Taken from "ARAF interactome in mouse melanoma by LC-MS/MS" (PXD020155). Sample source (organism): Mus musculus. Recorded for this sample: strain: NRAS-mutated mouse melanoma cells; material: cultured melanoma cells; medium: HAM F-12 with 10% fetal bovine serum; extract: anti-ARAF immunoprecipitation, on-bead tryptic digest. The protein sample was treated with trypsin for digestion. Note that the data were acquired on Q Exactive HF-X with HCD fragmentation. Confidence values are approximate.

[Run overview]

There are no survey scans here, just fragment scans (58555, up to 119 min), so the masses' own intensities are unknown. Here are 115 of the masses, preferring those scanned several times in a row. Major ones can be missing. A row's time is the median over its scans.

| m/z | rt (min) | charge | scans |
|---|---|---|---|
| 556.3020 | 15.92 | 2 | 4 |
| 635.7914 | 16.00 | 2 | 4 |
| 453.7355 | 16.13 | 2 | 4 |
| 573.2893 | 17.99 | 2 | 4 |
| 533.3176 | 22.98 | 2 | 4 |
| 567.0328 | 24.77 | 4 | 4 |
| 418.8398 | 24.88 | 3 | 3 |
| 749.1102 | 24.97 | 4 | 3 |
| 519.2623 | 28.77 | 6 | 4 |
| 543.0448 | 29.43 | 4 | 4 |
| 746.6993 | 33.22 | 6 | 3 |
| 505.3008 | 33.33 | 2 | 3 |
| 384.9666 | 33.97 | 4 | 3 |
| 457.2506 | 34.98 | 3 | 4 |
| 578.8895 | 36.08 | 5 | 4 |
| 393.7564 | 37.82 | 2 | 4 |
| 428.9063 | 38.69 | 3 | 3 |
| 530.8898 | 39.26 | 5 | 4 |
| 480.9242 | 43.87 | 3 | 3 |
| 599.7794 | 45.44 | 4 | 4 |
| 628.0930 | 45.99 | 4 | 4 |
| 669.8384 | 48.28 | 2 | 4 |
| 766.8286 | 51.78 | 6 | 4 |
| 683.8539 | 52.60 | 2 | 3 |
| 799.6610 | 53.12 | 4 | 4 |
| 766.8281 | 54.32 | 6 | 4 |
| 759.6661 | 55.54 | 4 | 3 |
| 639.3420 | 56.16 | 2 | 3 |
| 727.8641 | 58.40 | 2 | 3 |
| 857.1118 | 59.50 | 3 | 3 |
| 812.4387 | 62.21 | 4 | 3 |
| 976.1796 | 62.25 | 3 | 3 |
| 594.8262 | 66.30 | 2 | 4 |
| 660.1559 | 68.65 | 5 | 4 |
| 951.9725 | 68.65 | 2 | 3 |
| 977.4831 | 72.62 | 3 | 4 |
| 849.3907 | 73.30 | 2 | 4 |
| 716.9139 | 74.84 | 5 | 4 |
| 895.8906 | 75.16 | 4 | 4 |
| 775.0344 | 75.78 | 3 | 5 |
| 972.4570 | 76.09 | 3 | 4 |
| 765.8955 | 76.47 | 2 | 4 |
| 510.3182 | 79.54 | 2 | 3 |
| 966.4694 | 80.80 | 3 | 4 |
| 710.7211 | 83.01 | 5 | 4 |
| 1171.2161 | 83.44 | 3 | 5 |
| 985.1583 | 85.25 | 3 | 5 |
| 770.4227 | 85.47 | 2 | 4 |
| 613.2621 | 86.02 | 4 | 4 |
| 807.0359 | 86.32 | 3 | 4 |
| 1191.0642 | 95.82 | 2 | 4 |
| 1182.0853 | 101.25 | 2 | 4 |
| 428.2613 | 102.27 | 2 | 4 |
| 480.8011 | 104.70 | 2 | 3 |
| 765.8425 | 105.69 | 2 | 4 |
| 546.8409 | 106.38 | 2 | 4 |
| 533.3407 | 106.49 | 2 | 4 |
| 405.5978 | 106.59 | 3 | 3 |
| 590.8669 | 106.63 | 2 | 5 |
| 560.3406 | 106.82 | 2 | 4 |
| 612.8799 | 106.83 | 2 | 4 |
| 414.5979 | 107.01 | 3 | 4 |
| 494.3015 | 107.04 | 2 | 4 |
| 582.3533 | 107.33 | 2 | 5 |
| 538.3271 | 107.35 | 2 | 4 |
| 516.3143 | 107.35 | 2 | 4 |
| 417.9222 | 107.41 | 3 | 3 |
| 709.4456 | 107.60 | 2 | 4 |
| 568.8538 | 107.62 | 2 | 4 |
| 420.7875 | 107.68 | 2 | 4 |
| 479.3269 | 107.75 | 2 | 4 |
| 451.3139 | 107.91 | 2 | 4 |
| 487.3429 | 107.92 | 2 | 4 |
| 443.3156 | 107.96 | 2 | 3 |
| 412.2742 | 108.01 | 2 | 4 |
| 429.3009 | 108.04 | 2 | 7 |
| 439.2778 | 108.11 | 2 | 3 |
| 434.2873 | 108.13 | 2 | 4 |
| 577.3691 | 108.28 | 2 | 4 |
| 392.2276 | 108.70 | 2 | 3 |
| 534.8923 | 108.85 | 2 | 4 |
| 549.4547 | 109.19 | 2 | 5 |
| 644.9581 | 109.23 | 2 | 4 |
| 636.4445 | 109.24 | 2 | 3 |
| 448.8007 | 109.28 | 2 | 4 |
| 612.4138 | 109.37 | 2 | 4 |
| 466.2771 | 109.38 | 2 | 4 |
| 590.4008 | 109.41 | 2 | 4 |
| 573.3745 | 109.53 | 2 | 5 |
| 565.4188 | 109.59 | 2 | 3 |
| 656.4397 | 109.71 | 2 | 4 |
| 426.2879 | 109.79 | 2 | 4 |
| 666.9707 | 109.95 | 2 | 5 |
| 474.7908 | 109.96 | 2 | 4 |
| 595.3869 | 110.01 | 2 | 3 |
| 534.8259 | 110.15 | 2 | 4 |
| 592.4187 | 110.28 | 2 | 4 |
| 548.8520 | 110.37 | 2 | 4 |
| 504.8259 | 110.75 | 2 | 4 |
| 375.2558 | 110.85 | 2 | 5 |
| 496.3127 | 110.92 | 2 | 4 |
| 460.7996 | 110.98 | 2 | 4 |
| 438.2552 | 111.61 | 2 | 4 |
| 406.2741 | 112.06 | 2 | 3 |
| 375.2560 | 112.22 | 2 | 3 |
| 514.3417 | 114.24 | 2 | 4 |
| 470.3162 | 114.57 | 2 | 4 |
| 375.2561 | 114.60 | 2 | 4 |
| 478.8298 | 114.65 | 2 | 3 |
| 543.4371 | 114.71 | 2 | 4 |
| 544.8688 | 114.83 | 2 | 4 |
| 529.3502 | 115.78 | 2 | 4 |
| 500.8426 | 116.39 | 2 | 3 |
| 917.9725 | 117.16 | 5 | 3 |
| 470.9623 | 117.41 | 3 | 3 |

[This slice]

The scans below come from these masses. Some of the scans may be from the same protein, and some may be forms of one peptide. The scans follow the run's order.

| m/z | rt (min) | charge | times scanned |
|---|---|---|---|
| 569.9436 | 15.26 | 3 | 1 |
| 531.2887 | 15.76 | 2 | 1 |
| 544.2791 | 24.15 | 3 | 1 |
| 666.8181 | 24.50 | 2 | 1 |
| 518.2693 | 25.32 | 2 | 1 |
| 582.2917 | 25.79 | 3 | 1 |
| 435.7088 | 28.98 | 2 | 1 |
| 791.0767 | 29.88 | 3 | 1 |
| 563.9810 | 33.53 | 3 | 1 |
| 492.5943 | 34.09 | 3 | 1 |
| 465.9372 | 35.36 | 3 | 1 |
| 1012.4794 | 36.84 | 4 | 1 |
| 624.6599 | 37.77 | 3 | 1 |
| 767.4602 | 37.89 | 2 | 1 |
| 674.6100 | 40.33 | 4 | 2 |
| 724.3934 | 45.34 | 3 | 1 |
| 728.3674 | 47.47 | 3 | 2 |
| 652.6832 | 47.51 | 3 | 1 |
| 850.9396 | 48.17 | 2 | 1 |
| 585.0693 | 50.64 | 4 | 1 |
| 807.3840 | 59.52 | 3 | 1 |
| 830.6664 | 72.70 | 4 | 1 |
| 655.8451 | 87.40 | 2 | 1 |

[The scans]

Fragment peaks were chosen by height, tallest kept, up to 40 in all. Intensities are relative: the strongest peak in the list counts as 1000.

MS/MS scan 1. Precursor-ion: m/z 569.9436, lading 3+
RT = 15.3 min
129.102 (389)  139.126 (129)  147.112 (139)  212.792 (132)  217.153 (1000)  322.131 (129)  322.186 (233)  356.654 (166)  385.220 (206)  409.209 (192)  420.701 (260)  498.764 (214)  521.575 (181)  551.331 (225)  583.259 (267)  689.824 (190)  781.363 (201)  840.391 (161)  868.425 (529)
Peptide matches: {"SDRSHEKPDRSHEK": 0.90}
Protein: Polyglutamine-binding protein 1 (Pqbp1, Q91VJ5)
Identified fragments:
868.425: y7
129.102: y1-H2O
583.259: b5
420.701: b7^2+
498.764: y8^2+
781.363: b13^2+
356.654: b6^2+
840.391: b7
147.112: y1

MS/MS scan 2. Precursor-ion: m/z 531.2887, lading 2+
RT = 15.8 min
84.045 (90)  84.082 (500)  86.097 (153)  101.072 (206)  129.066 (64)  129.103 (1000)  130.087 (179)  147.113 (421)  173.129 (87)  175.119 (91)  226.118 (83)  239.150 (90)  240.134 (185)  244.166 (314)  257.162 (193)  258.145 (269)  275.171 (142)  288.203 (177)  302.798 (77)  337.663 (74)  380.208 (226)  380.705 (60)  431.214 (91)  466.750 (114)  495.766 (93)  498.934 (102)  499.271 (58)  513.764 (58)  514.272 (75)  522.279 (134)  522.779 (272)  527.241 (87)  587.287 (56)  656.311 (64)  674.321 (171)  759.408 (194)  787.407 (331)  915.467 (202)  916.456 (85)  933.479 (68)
Peptide matches: {"AGSSRQSIQK": 0.99}
Protein: Histone H1.0 (H1-0, P10922)
Identified fragments:
129.103: y1-H2O
84.082: immonium K-NH3
147.113: y1
787.407: b8
522.779: prec-NH3^2+
258.145: y2-NH3
101.072: a2
915.467: b9
759.408: a8
257.162: y2-H2O
130.087: y1-NH3
674.321: b7
86.097: immonium L/I
275.171: y2
522.279: prec-H2O^2+
495.766: y9^2+
84.045: immonium Q-NH3
337.663: b7^2+
129.066: b2
656.311: b7-H2O
587.287: b6

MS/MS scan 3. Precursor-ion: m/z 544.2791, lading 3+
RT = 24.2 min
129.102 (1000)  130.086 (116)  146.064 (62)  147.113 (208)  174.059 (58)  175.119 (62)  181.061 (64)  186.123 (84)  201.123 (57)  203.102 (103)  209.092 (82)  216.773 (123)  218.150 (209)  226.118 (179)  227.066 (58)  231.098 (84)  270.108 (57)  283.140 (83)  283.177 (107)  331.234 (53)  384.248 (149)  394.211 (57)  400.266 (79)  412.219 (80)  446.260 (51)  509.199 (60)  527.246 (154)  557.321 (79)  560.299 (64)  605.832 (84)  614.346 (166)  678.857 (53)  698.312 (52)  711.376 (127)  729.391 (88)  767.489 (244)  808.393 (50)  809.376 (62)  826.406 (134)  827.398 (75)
Peptide matches: {"[Acetyl]-MTENSTSAPAAKPKR": 0.99}
Protein: Histone H1.0 (H1-0, P10922)
Identified fragments:
767.489: y7
614.346: y12^2+
384.248: y7^2+
729.391: y14^2+
605.832: y12-NH3^2+
557.321: y11^2+
400.266: y3
146.064: a1
175.119: y1
174.059: b1
678.857: y13^2+

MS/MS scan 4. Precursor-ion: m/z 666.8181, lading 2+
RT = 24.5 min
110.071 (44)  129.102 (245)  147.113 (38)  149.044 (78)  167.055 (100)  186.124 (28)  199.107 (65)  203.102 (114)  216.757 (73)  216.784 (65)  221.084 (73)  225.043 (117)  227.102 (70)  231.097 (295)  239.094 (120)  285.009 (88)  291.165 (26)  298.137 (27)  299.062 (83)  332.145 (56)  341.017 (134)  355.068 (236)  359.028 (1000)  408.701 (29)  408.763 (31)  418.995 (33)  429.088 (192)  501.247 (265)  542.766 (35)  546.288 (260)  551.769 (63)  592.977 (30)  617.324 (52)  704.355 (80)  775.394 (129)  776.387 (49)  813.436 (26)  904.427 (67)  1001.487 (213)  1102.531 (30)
Peptide matches: {"TETPEASAPGTSGK": 0.99}
Protein: Ribosomal L1 domain-containing protein 1 (Rsl1d1, Q8BVY0)
Identified fragments:
231.097: b2
501.247: y11^2+
546.288: y6
129.102: y1-H2O
1001.487: y11
775.394: y9
203.102: a2
704.355: y8
904.427: y10
551.769: y12^2+
332.145: b3
617.324: y7
147.113: y1
542.766: y12-H2O^2+
1102.531: y12
186.124: y2-H2O
298.137: int. PEA
291.165: y3

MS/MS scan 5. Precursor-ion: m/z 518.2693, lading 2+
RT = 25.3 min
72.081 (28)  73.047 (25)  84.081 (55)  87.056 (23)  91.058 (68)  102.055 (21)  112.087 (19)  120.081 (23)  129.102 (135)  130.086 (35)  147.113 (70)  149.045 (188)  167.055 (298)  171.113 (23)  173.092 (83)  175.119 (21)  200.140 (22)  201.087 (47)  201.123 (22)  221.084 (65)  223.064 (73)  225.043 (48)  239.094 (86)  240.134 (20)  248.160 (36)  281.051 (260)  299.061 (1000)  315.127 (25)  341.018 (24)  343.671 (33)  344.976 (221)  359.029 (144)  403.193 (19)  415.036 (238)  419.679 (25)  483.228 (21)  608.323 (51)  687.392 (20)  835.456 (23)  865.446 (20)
Peptide matches: {"AENISVSTSK": 0.90}
Protein: PHD finger protein 3 (Phf3, B2RQG2)
Identified fragments:
129.102: y1-H2O
173.092: a2
147.113: y1
84.081: immonium K-NH3
608.323: y6
201.087: b2
130.086: y1-NH3
72.081: immonium V
315.127: b3
835.456: y8
87.056: immonium N
102.055: immonium E

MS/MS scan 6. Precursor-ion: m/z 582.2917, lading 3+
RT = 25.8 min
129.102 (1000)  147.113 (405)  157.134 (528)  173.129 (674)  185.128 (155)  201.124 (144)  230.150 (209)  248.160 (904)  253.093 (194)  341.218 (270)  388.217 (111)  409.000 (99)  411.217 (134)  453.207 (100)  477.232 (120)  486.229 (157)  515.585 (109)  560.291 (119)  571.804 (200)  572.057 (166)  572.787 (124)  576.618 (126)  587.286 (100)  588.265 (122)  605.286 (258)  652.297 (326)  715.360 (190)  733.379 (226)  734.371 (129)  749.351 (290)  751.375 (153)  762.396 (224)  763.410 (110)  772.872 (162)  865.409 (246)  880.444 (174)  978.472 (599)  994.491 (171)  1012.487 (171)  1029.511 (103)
Peptide matches: {"SLDHQAVNFKQNDTK": 0.50, "SLDHQGINFKQNDTK": 0.50}
More than one sequence is compatible with the scan.
Protein: Paired amphipathic helix protein Sin3b (Sin3b, Q62141), if the peptide is right
Identified fragments, taking the likeliest candidate:
129.102: y1-H2O
248.160: y2
173.129: a2
147.113: y1
652.297: b6
749.351: b13^2+
605.286: y5
865.409: b8
733.379: y6
230.150: y2-H2O
253.093: int. DH
715.360: y12^2+
880.444: y7
1012.487: b9
994.491: y8
772.872: y13^2+
486.229: int. KQND
751.375: b7
201.124: b2
576.618: prec-NH3^3+
588.265: y5-NH3
477.232: y4
515.585: y13^3+
453.207: b4
587.286: y5-H2O

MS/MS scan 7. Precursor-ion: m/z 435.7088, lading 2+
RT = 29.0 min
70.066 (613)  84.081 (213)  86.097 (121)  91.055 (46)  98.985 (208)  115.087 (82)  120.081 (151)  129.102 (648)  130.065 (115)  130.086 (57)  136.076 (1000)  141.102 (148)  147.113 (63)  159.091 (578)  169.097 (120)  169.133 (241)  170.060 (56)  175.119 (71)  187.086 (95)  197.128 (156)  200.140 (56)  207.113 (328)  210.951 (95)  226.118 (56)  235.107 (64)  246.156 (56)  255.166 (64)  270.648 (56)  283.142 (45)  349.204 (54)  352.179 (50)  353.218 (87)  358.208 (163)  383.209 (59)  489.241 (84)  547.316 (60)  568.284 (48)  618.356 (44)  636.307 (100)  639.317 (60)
Peptide matches: {"AYFGGEAR": 0.95}
Protein: E3 ubiquitin-protein ligase MYCBP2 (Mycbp2, Q7TPH6)
Identified fragments:
136.076: immonium Y
207.113: a2
120.081: immonium F
636.307: y6
489.241: y5
175.119: y1
235.107: b2
246.156: y2

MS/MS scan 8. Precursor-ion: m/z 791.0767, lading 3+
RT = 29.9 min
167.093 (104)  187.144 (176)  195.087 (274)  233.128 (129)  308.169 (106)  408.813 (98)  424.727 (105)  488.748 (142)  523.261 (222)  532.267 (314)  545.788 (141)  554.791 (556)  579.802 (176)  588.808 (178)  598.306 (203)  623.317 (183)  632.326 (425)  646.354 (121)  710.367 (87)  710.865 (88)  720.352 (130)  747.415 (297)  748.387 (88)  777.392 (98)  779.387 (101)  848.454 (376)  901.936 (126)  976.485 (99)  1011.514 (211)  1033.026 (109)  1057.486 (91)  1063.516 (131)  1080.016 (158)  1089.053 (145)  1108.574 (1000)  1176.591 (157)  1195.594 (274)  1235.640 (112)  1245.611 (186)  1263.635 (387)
Peptide matches: {"GHLSRPEAQSLSPYTTSANRAK": 0.99}
Protein: Metastasis-associated protein MTA2 (Mta2, Q9R190)
Identified fragments:
1108.574: y10
554.791: y10^2+
632.326: b12^2+
1263.635: b12
848.454: b8
532.267: b10^2+
747.415: y7
195.087: b2
1195.594: y11
523.261: b10-H2O^2+
1011.514: y9
598.306: y11^2+
1245.611: b12-H2O
623.317: b12-H2O^2+
588.808: b11^2+
579.802: b11-H2O^2+
1176.591: b11
1089.053: y20^2+
488.748: b9^2+
545.788: y10-H2O^2+
1063.516: b10
901.936: y17-H2O^2+
646.354: y6
1235.640: a12
308.169: b3
424.727: b8^2+
167.093: a2
976.485: b9
777.392: b7

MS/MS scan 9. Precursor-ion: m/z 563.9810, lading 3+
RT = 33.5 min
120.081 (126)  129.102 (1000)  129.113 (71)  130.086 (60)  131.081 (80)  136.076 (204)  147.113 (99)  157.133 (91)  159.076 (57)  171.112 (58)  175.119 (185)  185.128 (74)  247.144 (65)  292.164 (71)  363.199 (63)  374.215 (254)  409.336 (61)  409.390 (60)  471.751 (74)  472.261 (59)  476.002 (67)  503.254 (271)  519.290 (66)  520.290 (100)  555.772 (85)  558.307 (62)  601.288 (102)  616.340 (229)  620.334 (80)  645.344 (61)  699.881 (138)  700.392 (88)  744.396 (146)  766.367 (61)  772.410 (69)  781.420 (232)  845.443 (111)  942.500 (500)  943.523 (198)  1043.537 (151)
Peptide matches: {"KYGGLKTPTQLEGAAR": 0.99}
Protein: Metastasis-associated protein MTA2 (Mta2, Q9R190)
Identified fragments:
942.500: y9
503.254: y5
374.215: y4
781.420: y15^2+
616.340: y6
136.076: immonium Y
175.119: y1
1043.537: y10
744.396: y7
699.881: y14^2+
845.443: y8
471.751: y9^2+
292.164: b2
129.113: immonium R
772.410: y15-H2O^2+
519.290: b5
558.307: prec-NH3^3+
171.112: int. GL

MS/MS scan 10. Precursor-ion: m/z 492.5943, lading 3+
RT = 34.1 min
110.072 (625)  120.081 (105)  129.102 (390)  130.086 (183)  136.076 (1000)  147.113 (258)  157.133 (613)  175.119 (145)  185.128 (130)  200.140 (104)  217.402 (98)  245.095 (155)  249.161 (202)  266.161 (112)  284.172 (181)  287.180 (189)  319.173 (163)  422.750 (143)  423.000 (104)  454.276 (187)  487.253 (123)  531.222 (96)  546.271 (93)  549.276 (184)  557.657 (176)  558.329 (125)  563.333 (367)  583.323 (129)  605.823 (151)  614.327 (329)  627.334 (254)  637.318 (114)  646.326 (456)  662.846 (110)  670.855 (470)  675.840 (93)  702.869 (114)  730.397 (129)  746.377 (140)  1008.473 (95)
Peptide matches: {"ALM[Oxidation]RLEYEGLHK": 0.99}
Protein: E3 ubiquitin-protein ligase MYCBP2 (Mycbp2, Q7TPH6)
Identified fragments:
136.076: immonium Y
110.072: immonium H
157.133: a2
646.326: y10^2+
129.102: y1-H2O
614.327: y10-CH4SO^2+
147.113: y1
454.276: y4
130.086: y1-NH3
284.172: y2
746.377: y6
185.128: b2
583.323: y5
730.397: b6
702.869: y11^2+
637.318: y10-H2O^2+
266.161: y2-H2O
546.271: int. M[Oxidation]RLE

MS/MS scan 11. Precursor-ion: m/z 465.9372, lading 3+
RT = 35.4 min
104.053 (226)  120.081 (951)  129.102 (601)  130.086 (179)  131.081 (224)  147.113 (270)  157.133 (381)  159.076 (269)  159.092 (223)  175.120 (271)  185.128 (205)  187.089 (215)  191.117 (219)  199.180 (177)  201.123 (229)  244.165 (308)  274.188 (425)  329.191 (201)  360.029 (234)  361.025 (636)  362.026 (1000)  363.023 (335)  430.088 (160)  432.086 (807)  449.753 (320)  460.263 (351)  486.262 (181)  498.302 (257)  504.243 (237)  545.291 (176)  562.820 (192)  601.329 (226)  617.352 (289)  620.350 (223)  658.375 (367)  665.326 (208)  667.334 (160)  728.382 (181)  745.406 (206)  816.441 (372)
Peptide matches: {"RVLENRWLGPR": 0.99}
Protein: E3 ubiquitin-protein ligase MYCBP2 (Mycbp2, Q7TPH6)
Identified fragments:
120.081: b2-NH3^2+
460.263: prec-NH3^3+
449.753: y7^2+
175.120: y1
498.302: b4
620.350: y10^2+
159.092: immonium W
329.191: y3
562.820: b9^2+

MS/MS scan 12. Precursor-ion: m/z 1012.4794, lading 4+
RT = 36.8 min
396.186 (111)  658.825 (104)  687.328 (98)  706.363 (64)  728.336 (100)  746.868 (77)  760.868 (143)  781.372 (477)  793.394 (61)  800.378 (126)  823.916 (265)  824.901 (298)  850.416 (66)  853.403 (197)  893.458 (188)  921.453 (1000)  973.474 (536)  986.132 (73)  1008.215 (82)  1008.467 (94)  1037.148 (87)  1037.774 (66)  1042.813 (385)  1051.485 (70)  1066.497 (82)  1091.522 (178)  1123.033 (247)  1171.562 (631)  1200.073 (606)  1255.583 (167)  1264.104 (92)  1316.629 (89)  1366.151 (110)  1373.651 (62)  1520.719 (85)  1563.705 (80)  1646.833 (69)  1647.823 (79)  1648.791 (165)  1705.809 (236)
Peptide matches: {"FPVREDEQSDLVSGELNDTIEGKDAGGKPDQESEEVK": 0.60, "another sequence or form": 0.40}
Protein: PHD finger protein 3 (Phf3, B2RQG2), if the peptide is right
Identified fragments:
1171.562: y10-NH3
1123.033: b20^2+
800.378: y15-NH3^2+
1366.151: y26^2+
687.328: y13^2+
1008.467: prec-NH3^4+ iso1
1264.104: y24-H2O^2+
1316.629: b11
1008.215: prec-NH3^4+
1066.497: b19^2+
1373.651: y13

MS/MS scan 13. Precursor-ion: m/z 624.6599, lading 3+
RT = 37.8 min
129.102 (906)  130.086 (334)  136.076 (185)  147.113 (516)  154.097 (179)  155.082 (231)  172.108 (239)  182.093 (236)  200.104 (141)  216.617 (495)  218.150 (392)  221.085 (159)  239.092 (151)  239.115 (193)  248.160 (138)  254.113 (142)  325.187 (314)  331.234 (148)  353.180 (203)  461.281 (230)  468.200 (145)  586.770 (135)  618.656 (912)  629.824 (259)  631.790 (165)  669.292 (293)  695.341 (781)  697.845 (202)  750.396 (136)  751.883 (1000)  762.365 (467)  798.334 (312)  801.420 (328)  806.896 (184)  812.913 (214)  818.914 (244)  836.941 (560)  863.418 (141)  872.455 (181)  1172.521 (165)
Peptide matches: {"QAAVLMEQERQQEIAK": 0.99}
Protein: Splicing factor 3B subunit 2 (Sf3b2, Q3UJB0)
Identified fragments:
751.883: y12^2+
618.656: prec-H2O^3+
129.102: y1-H2O
695.341: y11^2+
836.941: y14^2+
147.113: y1
762.365: b13-H2O^2+
218.150: y2
130.086: y1-NH3
801.420: y13^2+
629.824: y10^2+
818.914: b14-H2O^2+
172.108: a2
182.093: b2-H2O
353.180: b4-NH3
697.845: b12-H2O^2+
872.455: y15^2+
331.234: y3
254.113: b3-NH3
200.104: b2

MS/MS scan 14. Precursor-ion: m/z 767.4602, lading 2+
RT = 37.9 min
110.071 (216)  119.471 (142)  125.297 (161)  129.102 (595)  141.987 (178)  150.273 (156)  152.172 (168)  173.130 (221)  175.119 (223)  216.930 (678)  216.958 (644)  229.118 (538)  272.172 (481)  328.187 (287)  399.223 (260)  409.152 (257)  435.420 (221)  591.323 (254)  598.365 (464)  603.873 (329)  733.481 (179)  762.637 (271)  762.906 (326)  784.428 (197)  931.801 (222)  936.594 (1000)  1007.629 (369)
Peptide matches: {"DLVAQAPLKPKTPR": 0.99}
Protein: Metastasis-associated protein MTA2 (Mta2, Q9R190)
Identified fragments:
936.594: y8
229.118: b2
272.172: y2
598.365: y5
1007.629: y9
603.873: y11^2+
328.187: b3
399.223: b4
175.119: y1

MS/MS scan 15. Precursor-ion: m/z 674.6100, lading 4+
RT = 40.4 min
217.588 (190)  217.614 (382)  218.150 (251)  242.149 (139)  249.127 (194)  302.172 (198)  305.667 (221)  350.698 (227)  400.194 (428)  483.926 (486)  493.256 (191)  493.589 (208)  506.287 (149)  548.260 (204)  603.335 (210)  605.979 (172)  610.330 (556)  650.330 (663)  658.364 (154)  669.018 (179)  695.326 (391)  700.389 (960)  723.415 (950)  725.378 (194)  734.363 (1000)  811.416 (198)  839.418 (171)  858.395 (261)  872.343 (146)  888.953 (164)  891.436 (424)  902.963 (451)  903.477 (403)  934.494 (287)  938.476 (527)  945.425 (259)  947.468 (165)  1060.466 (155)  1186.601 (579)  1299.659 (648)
Peptide matches: {"AEEQGAPRPLHPPPPPPVQPPPHPR": 0.90}
Protein: Apoptotic chromatin condensation inducer in the nucleus (Acin1, Q9JIX8)
Identified fragments:
700.389: y6
1186.601: b11
934.494: b18^2+
350.698: y6^2+
603.335: y5
493.589: b14^3+ iso1
302.172: y5^2+
811.416: y7-NH3
493.256: b14^3+
658.364: y12^2+
506.287: y4
Likely co-fragmented peptide: RENPLLPEEEEQRAIAK, charge 3, m/z 674.69; its peaks: y2 218.150, b3 400.194, b5 610.330, b6 723.415, y11 1299.659

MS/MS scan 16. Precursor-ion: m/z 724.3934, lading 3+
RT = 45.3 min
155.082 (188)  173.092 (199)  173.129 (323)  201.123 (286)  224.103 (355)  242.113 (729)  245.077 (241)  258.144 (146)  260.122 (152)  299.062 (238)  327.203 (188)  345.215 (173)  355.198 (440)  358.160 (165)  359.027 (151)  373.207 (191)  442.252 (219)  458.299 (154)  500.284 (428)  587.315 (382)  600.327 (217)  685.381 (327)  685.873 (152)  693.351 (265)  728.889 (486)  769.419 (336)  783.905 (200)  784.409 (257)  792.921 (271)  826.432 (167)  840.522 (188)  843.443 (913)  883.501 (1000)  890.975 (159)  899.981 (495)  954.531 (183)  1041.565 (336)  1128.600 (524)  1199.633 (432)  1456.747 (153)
Peptide matches: {"ATSLLTQSGLASSAPAKSPGAQK": 0.99}
Protein: Ribosomal L1 domain-containing protein 1 (Rsl1d1, Q8BVY0)
Identified fragments:
883.501: y9
843.443: y18^2+
242.113: b3-H2O
1128.600: y12
899.981: y19^2+
728.889: y16^2+
355.198: b4-H2O
1199.633: y13
500.284: y5
587.315: y6
769.419: y8-NH3
1041.565: y11
685.381: y15^2+
173.129: int. SL-CO
201.123: int. SL
792.921: b17^2+
784.409: b8-H2O
442.252: y9^2+
600.327: y13^2+
783.905: y17-H2O^2+
173.092: b2
373.207: b4
155.082: b2-H2O
954.531: y10
890.975: y19-H2O^2+
1456.747: b16
260.122: b3
258.144: y2-NH3

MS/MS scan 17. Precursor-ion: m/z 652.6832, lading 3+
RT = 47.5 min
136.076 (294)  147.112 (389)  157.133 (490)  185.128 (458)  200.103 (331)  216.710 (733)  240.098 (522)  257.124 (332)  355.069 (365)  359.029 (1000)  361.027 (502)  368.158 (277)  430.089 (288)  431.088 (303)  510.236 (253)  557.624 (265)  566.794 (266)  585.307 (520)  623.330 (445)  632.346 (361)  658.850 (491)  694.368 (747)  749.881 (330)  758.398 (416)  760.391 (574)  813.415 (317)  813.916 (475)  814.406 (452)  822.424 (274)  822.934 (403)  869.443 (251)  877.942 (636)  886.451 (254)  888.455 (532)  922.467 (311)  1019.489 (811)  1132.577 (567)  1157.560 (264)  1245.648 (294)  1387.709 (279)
Peptide matches: {"LAQQQAALLMQQEERAK": 0.99}
Protein: Splicing factor 3B subunit 2 (Sf3b2, Q3UJB0)
Identified fragments:
1019.489: y8
694.368: y12^2+
877.942: y15-NH3^2+
760.391: y6
1132.577: y9
888.455: y7
658.850: y11^2+
157.133: a2
813.916: y14-NH3^2+
185.128: b2
623.330: y10^2+
758.398: y13^2+
147.112: y1
632.346: y5
257.124: int. QQ
200.103: int. AQ
749.881: y13-NH3^2+
813.415: y14-H2O^2+
1245.648: y10
1387.709: y12
822.424: y14^2+
566.794: y9^2+
886.451: y15^2+

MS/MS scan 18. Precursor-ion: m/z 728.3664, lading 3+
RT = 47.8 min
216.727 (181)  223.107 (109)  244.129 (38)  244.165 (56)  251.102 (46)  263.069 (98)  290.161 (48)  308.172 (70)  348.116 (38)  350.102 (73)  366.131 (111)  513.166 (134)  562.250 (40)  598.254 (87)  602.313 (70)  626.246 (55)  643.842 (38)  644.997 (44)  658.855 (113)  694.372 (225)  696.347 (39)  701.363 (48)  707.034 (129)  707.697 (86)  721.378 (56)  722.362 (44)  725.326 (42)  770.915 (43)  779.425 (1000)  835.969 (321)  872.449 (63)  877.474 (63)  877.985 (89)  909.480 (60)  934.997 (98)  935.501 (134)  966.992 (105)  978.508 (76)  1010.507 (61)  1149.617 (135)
Peptide matches: {"YSDM[Oxidation]IVAAIQAEKNRAGSSR": 0.90}
Protein: Histone H1.0 (H1-0, P10922)
Identified fragments:
779.425: y15^2+
835.969: y16^2+
694.372: y13^2+
513.166: b4
935.501: y18-CH4SO^2+ iso1
707.034: prec-CH4SO^3+
658.855: y12^2+
366.131: b3
223.107: a2
966.992: y18^2+
934.997: y18-CH4SO^2+
263.069: int. DM[Oxidation]
598.254: a5
350.102: int. SDM[Oxidation]
602.313: y11^2+
308.172: y6-H2O^2+
1010.507: y19^2+
909.480: y17^2+
721.378: y14-NH3^2+
626.246: b5
251.102: b2
644.997: y18^3+
722.362: prec-H2O^3+
770.915: y15-NH3^2+
725.326: b6
562.250: b5-CH4SO
348.116: b3-H2O

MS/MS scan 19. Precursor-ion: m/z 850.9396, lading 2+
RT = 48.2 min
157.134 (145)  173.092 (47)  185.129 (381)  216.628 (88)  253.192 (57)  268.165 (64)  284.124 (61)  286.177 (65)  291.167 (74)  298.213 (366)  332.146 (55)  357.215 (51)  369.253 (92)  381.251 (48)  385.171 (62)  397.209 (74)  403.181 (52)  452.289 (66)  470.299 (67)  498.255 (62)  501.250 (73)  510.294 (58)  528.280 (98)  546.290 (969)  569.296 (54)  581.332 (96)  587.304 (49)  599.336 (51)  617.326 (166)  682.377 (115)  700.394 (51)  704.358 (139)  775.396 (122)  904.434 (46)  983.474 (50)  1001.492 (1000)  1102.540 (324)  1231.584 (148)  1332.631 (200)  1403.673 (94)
Relative to scan 4, this peptide measures about 368.24 Da heavier. Recurring here: scan 4's y6, y7, y8, y9, y10, y11, y11^2+ and y12. Shifted by that mass: scan 4's b2 to 599.336 (b6 here), b3 to 700.394 (b7 here).
Peptide matches: {"ALLATETPEASAPGTSGK": 0.99}
Protein: Ribosomal L1 domain-containing protein 1 (Rsl1d1, Q8BVY0)
Identified fragments:
1001.492: y11
546.290: y6
185.129: b2
298.213: b3
1102.540: y12
1332.631: y14
617.326: y7
1231.584: y13
157.134: a2
704.358: y8
775.396: y9
682.377: b7-H2O
528.280: y6-H2O
581.332: b6-H2O
1403.673: y15
369.253: b4
291.167: y3
501.250: y11^2+
470.299: b5
452.289: b5-H2O
286.177: int. LAT
268.165: int. LAT-H2O
385.171: int. PEAS
332.146: int. TET
403.181: int. ATET
700.394: b7
599.336: b6
983.474: y11-H2O
173.092: int. AT
904.434: y10

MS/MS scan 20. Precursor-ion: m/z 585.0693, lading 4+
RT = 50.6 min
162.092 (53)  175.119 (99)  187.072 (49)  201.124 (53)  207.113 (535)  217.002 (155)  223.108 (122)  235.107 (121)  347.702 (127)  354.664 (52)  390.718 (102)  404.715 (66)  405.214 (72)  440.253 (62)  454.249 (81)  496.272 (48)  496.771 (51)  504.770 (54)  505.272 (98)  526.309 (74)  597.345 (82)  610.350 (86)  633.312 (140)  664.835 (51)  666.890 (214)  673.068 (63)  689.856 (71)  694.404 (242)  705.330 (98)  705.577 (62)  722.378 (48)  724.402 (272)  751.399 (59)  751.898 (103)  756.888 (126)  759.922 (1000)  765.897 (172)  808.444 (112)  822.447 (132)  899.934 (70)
Peptide matches: {"HRELFLSRQFESLPATHIR": 0.90}
Protein: Metastasis-associated protein MTA2 (Mta2, Q9R190)
Identified fragments:
694.404: y6
765.897: b12^2+
822.447: b13^2+
347.702: y6^2+
756.888: b12-H2O^2+
175.119: y1
597.345: y5
526.309: y4
722.378: b11^2+

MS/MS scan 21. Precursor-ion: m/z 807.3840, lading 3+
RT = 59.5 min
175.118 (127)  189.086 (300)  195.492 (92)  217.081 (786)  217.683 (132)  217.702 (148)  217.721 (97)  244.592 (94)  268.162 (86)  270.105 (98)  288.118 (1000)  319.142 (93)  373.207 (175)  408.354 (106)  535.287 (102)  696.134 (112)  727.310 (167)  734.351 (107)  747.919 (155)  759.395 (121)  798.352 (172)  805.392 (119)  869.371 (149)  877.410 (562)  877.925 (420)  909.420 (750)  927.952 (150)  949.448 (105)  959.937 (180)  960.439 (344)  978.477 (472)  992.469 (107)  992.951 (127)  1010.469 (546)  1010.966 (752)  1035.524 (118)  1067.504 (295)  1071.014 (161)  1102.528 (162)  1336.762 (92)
Peptide matches: {"SEAITTPGVRFYNDAAGYAM[Oxidation]NR": 0.90}
Protein: E3 ubiquitin-protein ligase MYCBP2 (Mycbp2, Q7TPH6)
Identified fragments:
288.118: b3
217.081: b2
1010.966: y18^2+ iso1
909.420: y16^2+
1010.469: y18^2+
960.439: y17^2+ iso1
189.086: a2
959.937: y17^2+
798.352: y7
727.310: y6
1102.528: y20^2+
175.118: y1
805.392: y8-CH4SO
734.351: y7-CH4SO
270.105: b3-H2O

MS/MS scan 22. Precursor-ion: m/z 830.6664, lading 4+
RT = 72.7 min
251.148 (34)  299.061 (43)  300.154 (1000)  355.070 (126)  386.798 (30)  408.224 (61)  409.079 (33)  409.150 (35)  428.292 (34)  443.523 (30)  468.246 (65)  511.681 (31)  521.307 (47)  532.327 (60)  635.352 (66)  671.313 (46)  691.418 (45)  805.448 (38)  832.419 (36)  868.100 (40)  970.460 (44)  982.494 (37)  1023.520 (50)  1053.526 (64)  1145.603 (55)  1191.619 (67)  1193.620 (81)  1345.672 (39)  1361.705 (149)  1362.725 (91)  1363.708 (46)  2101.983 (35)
Peptide matches: none found

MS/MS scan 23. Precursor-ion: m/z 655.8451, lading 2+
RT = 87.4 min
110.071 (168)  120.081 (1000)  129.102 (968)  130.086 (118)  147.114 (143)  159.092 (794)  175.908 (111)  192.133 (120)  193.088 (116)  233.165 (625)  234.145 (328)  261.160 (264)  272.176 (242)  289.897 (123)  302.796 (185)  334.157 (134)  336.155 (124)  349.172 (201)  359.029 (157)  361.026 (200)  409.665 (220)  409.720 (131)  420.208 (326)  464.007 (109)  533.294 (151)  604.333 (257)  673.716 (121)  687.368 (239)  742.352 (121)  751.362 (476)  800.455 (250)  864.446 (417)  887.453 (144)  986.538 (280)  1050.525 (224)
Peptide matches: {"LFWLM[Oxidation]ALADSK": 0.99}
Protein: E3 ubiquitin-protein ligase MYCBP2 (Mycbp2, Q7TPH6)
Identified fragments:
120.081: immonium F
129.102: y1-H2O
159.092: immonium W
233.165: a2
751.362: y7
864.446: y8
234.145: y2
420.208: y4
261.160: b2
604.333: y6
800.455: y8-CH4SO
687.368: y7-CH4SO
1050.525: y9
349.172: y3
533.294: y5
147.114: y1
334.157: int. FW
130.086: y1-NH3

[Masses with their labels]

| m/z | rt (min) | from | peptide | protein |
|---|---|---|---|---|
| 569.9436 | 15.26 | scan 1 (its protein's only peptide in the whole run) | SDRSHEKPDRSHEK | Pqbp1 (rests on one peptide) |
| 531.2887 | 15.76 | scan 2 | AGSSRQSIQK | H1-0 |
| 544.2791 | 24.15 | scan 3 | [Acetyl]-MTENSTSAPAAKPKR | H1-0 |
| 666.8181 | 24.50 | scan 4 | TETPEASAPGTSGK | Rsl1d1 |
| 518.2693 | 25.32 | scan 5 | AENISVSTSK | Phf3 |
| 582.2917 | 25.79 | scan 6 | SLDHQAVNFKQNDTK (uncertain) | Sin3b, if the peptide is right |
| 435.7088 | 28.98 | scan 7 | AYFGGEAR | Mycbp2 |
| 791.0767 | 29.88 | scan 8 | GHLSRPEAQSLSPYTTSANRAK | Mta2 |
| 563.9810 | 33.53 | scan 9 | KYGGLKTPTQLEGAAR | Mta2 |
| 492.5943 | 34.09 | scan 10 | ALM[Oxidation]RLEYEGLHK | Mycbp2 |
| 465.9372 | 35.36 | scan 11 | RVLENRWLGPR | Mycbp2 |
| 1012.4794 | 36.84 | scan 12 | FPVREDEQSDLVSGELNDTIEGKDAGGKPDQESEEVK (uncertain) | Phf3, if the peptide is right |
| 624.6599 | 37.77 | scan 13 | QAAVLMEQERQQEIAK | Sf3b2 |
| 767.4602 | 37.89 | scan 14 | DLVAQAPLKPKTPR | Mta2 |
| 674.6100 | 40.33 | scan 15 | AEEQGAPRPLHPPPPPPVQPPPHPR | Acin1 |
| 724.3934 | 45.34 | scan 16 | ATSLLTQSGLASSAPAKSPGAQK | Rsl1d1 |
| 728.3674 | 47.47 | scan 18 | YSDM[Oxidation]IVAAIQAEKNRAGSSR | H1-0 |
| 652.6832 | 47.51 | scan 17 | LAQQQAALLMQQEERAK | Sf3b2 |
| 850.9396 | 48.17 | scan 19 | ALLATETPEASAPGTSGK | Rsl1d1 |
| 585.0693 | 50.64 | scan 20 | HRELFLSRQFESLPATHIR | Mta2 |
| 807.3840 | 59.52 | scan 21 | SEAITTPGVRFYNDAAGYAM[Oxidation]NR | Mycbp2 |
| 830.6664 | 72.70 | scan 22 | not assigned | - |
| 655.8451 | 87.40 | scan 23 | LFWLM[Oxidation]ALADSK | Mycbp2 |

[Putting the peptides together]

- Scans 2, 3 and 18: 3 peptides of Histone H1.0 (H1-0, P10922). These scans cover residues 1-15 and 28-52 of its 194 residues.
- Scans 4, 16 and 19: 3 peptides of Ribosomal L1 domain-containing protein 1 (Rsl1d1, Q8BVY0). These scans cover residues 309-331 and 393-410 of its 452 residues.
- Scans 7, 10, 11, 21 and 23: 5 peptides of E3 ubiquitin-protein ligase MYCBP2 (Mycbp2, Q7TPH6). These scans cover residues 4394-4404, 4528-4538, 4576-4609 and 4621-4628 of its 4749 residues.
- Scans 8, 9, 14 and 20: 4 peptides of Metastasis-associated protein MTA2 (Mta2, Q9R190). These scans cover residues 85-103, 400-415, 424-445 and 523-536 of its 668 residues.
- Scans 13 and 17: 2 peptides of Splicing factor 3B subunit 2 (Sf3b2, Q3UJB0). These scans cover residues 149-181 of its 878 residues.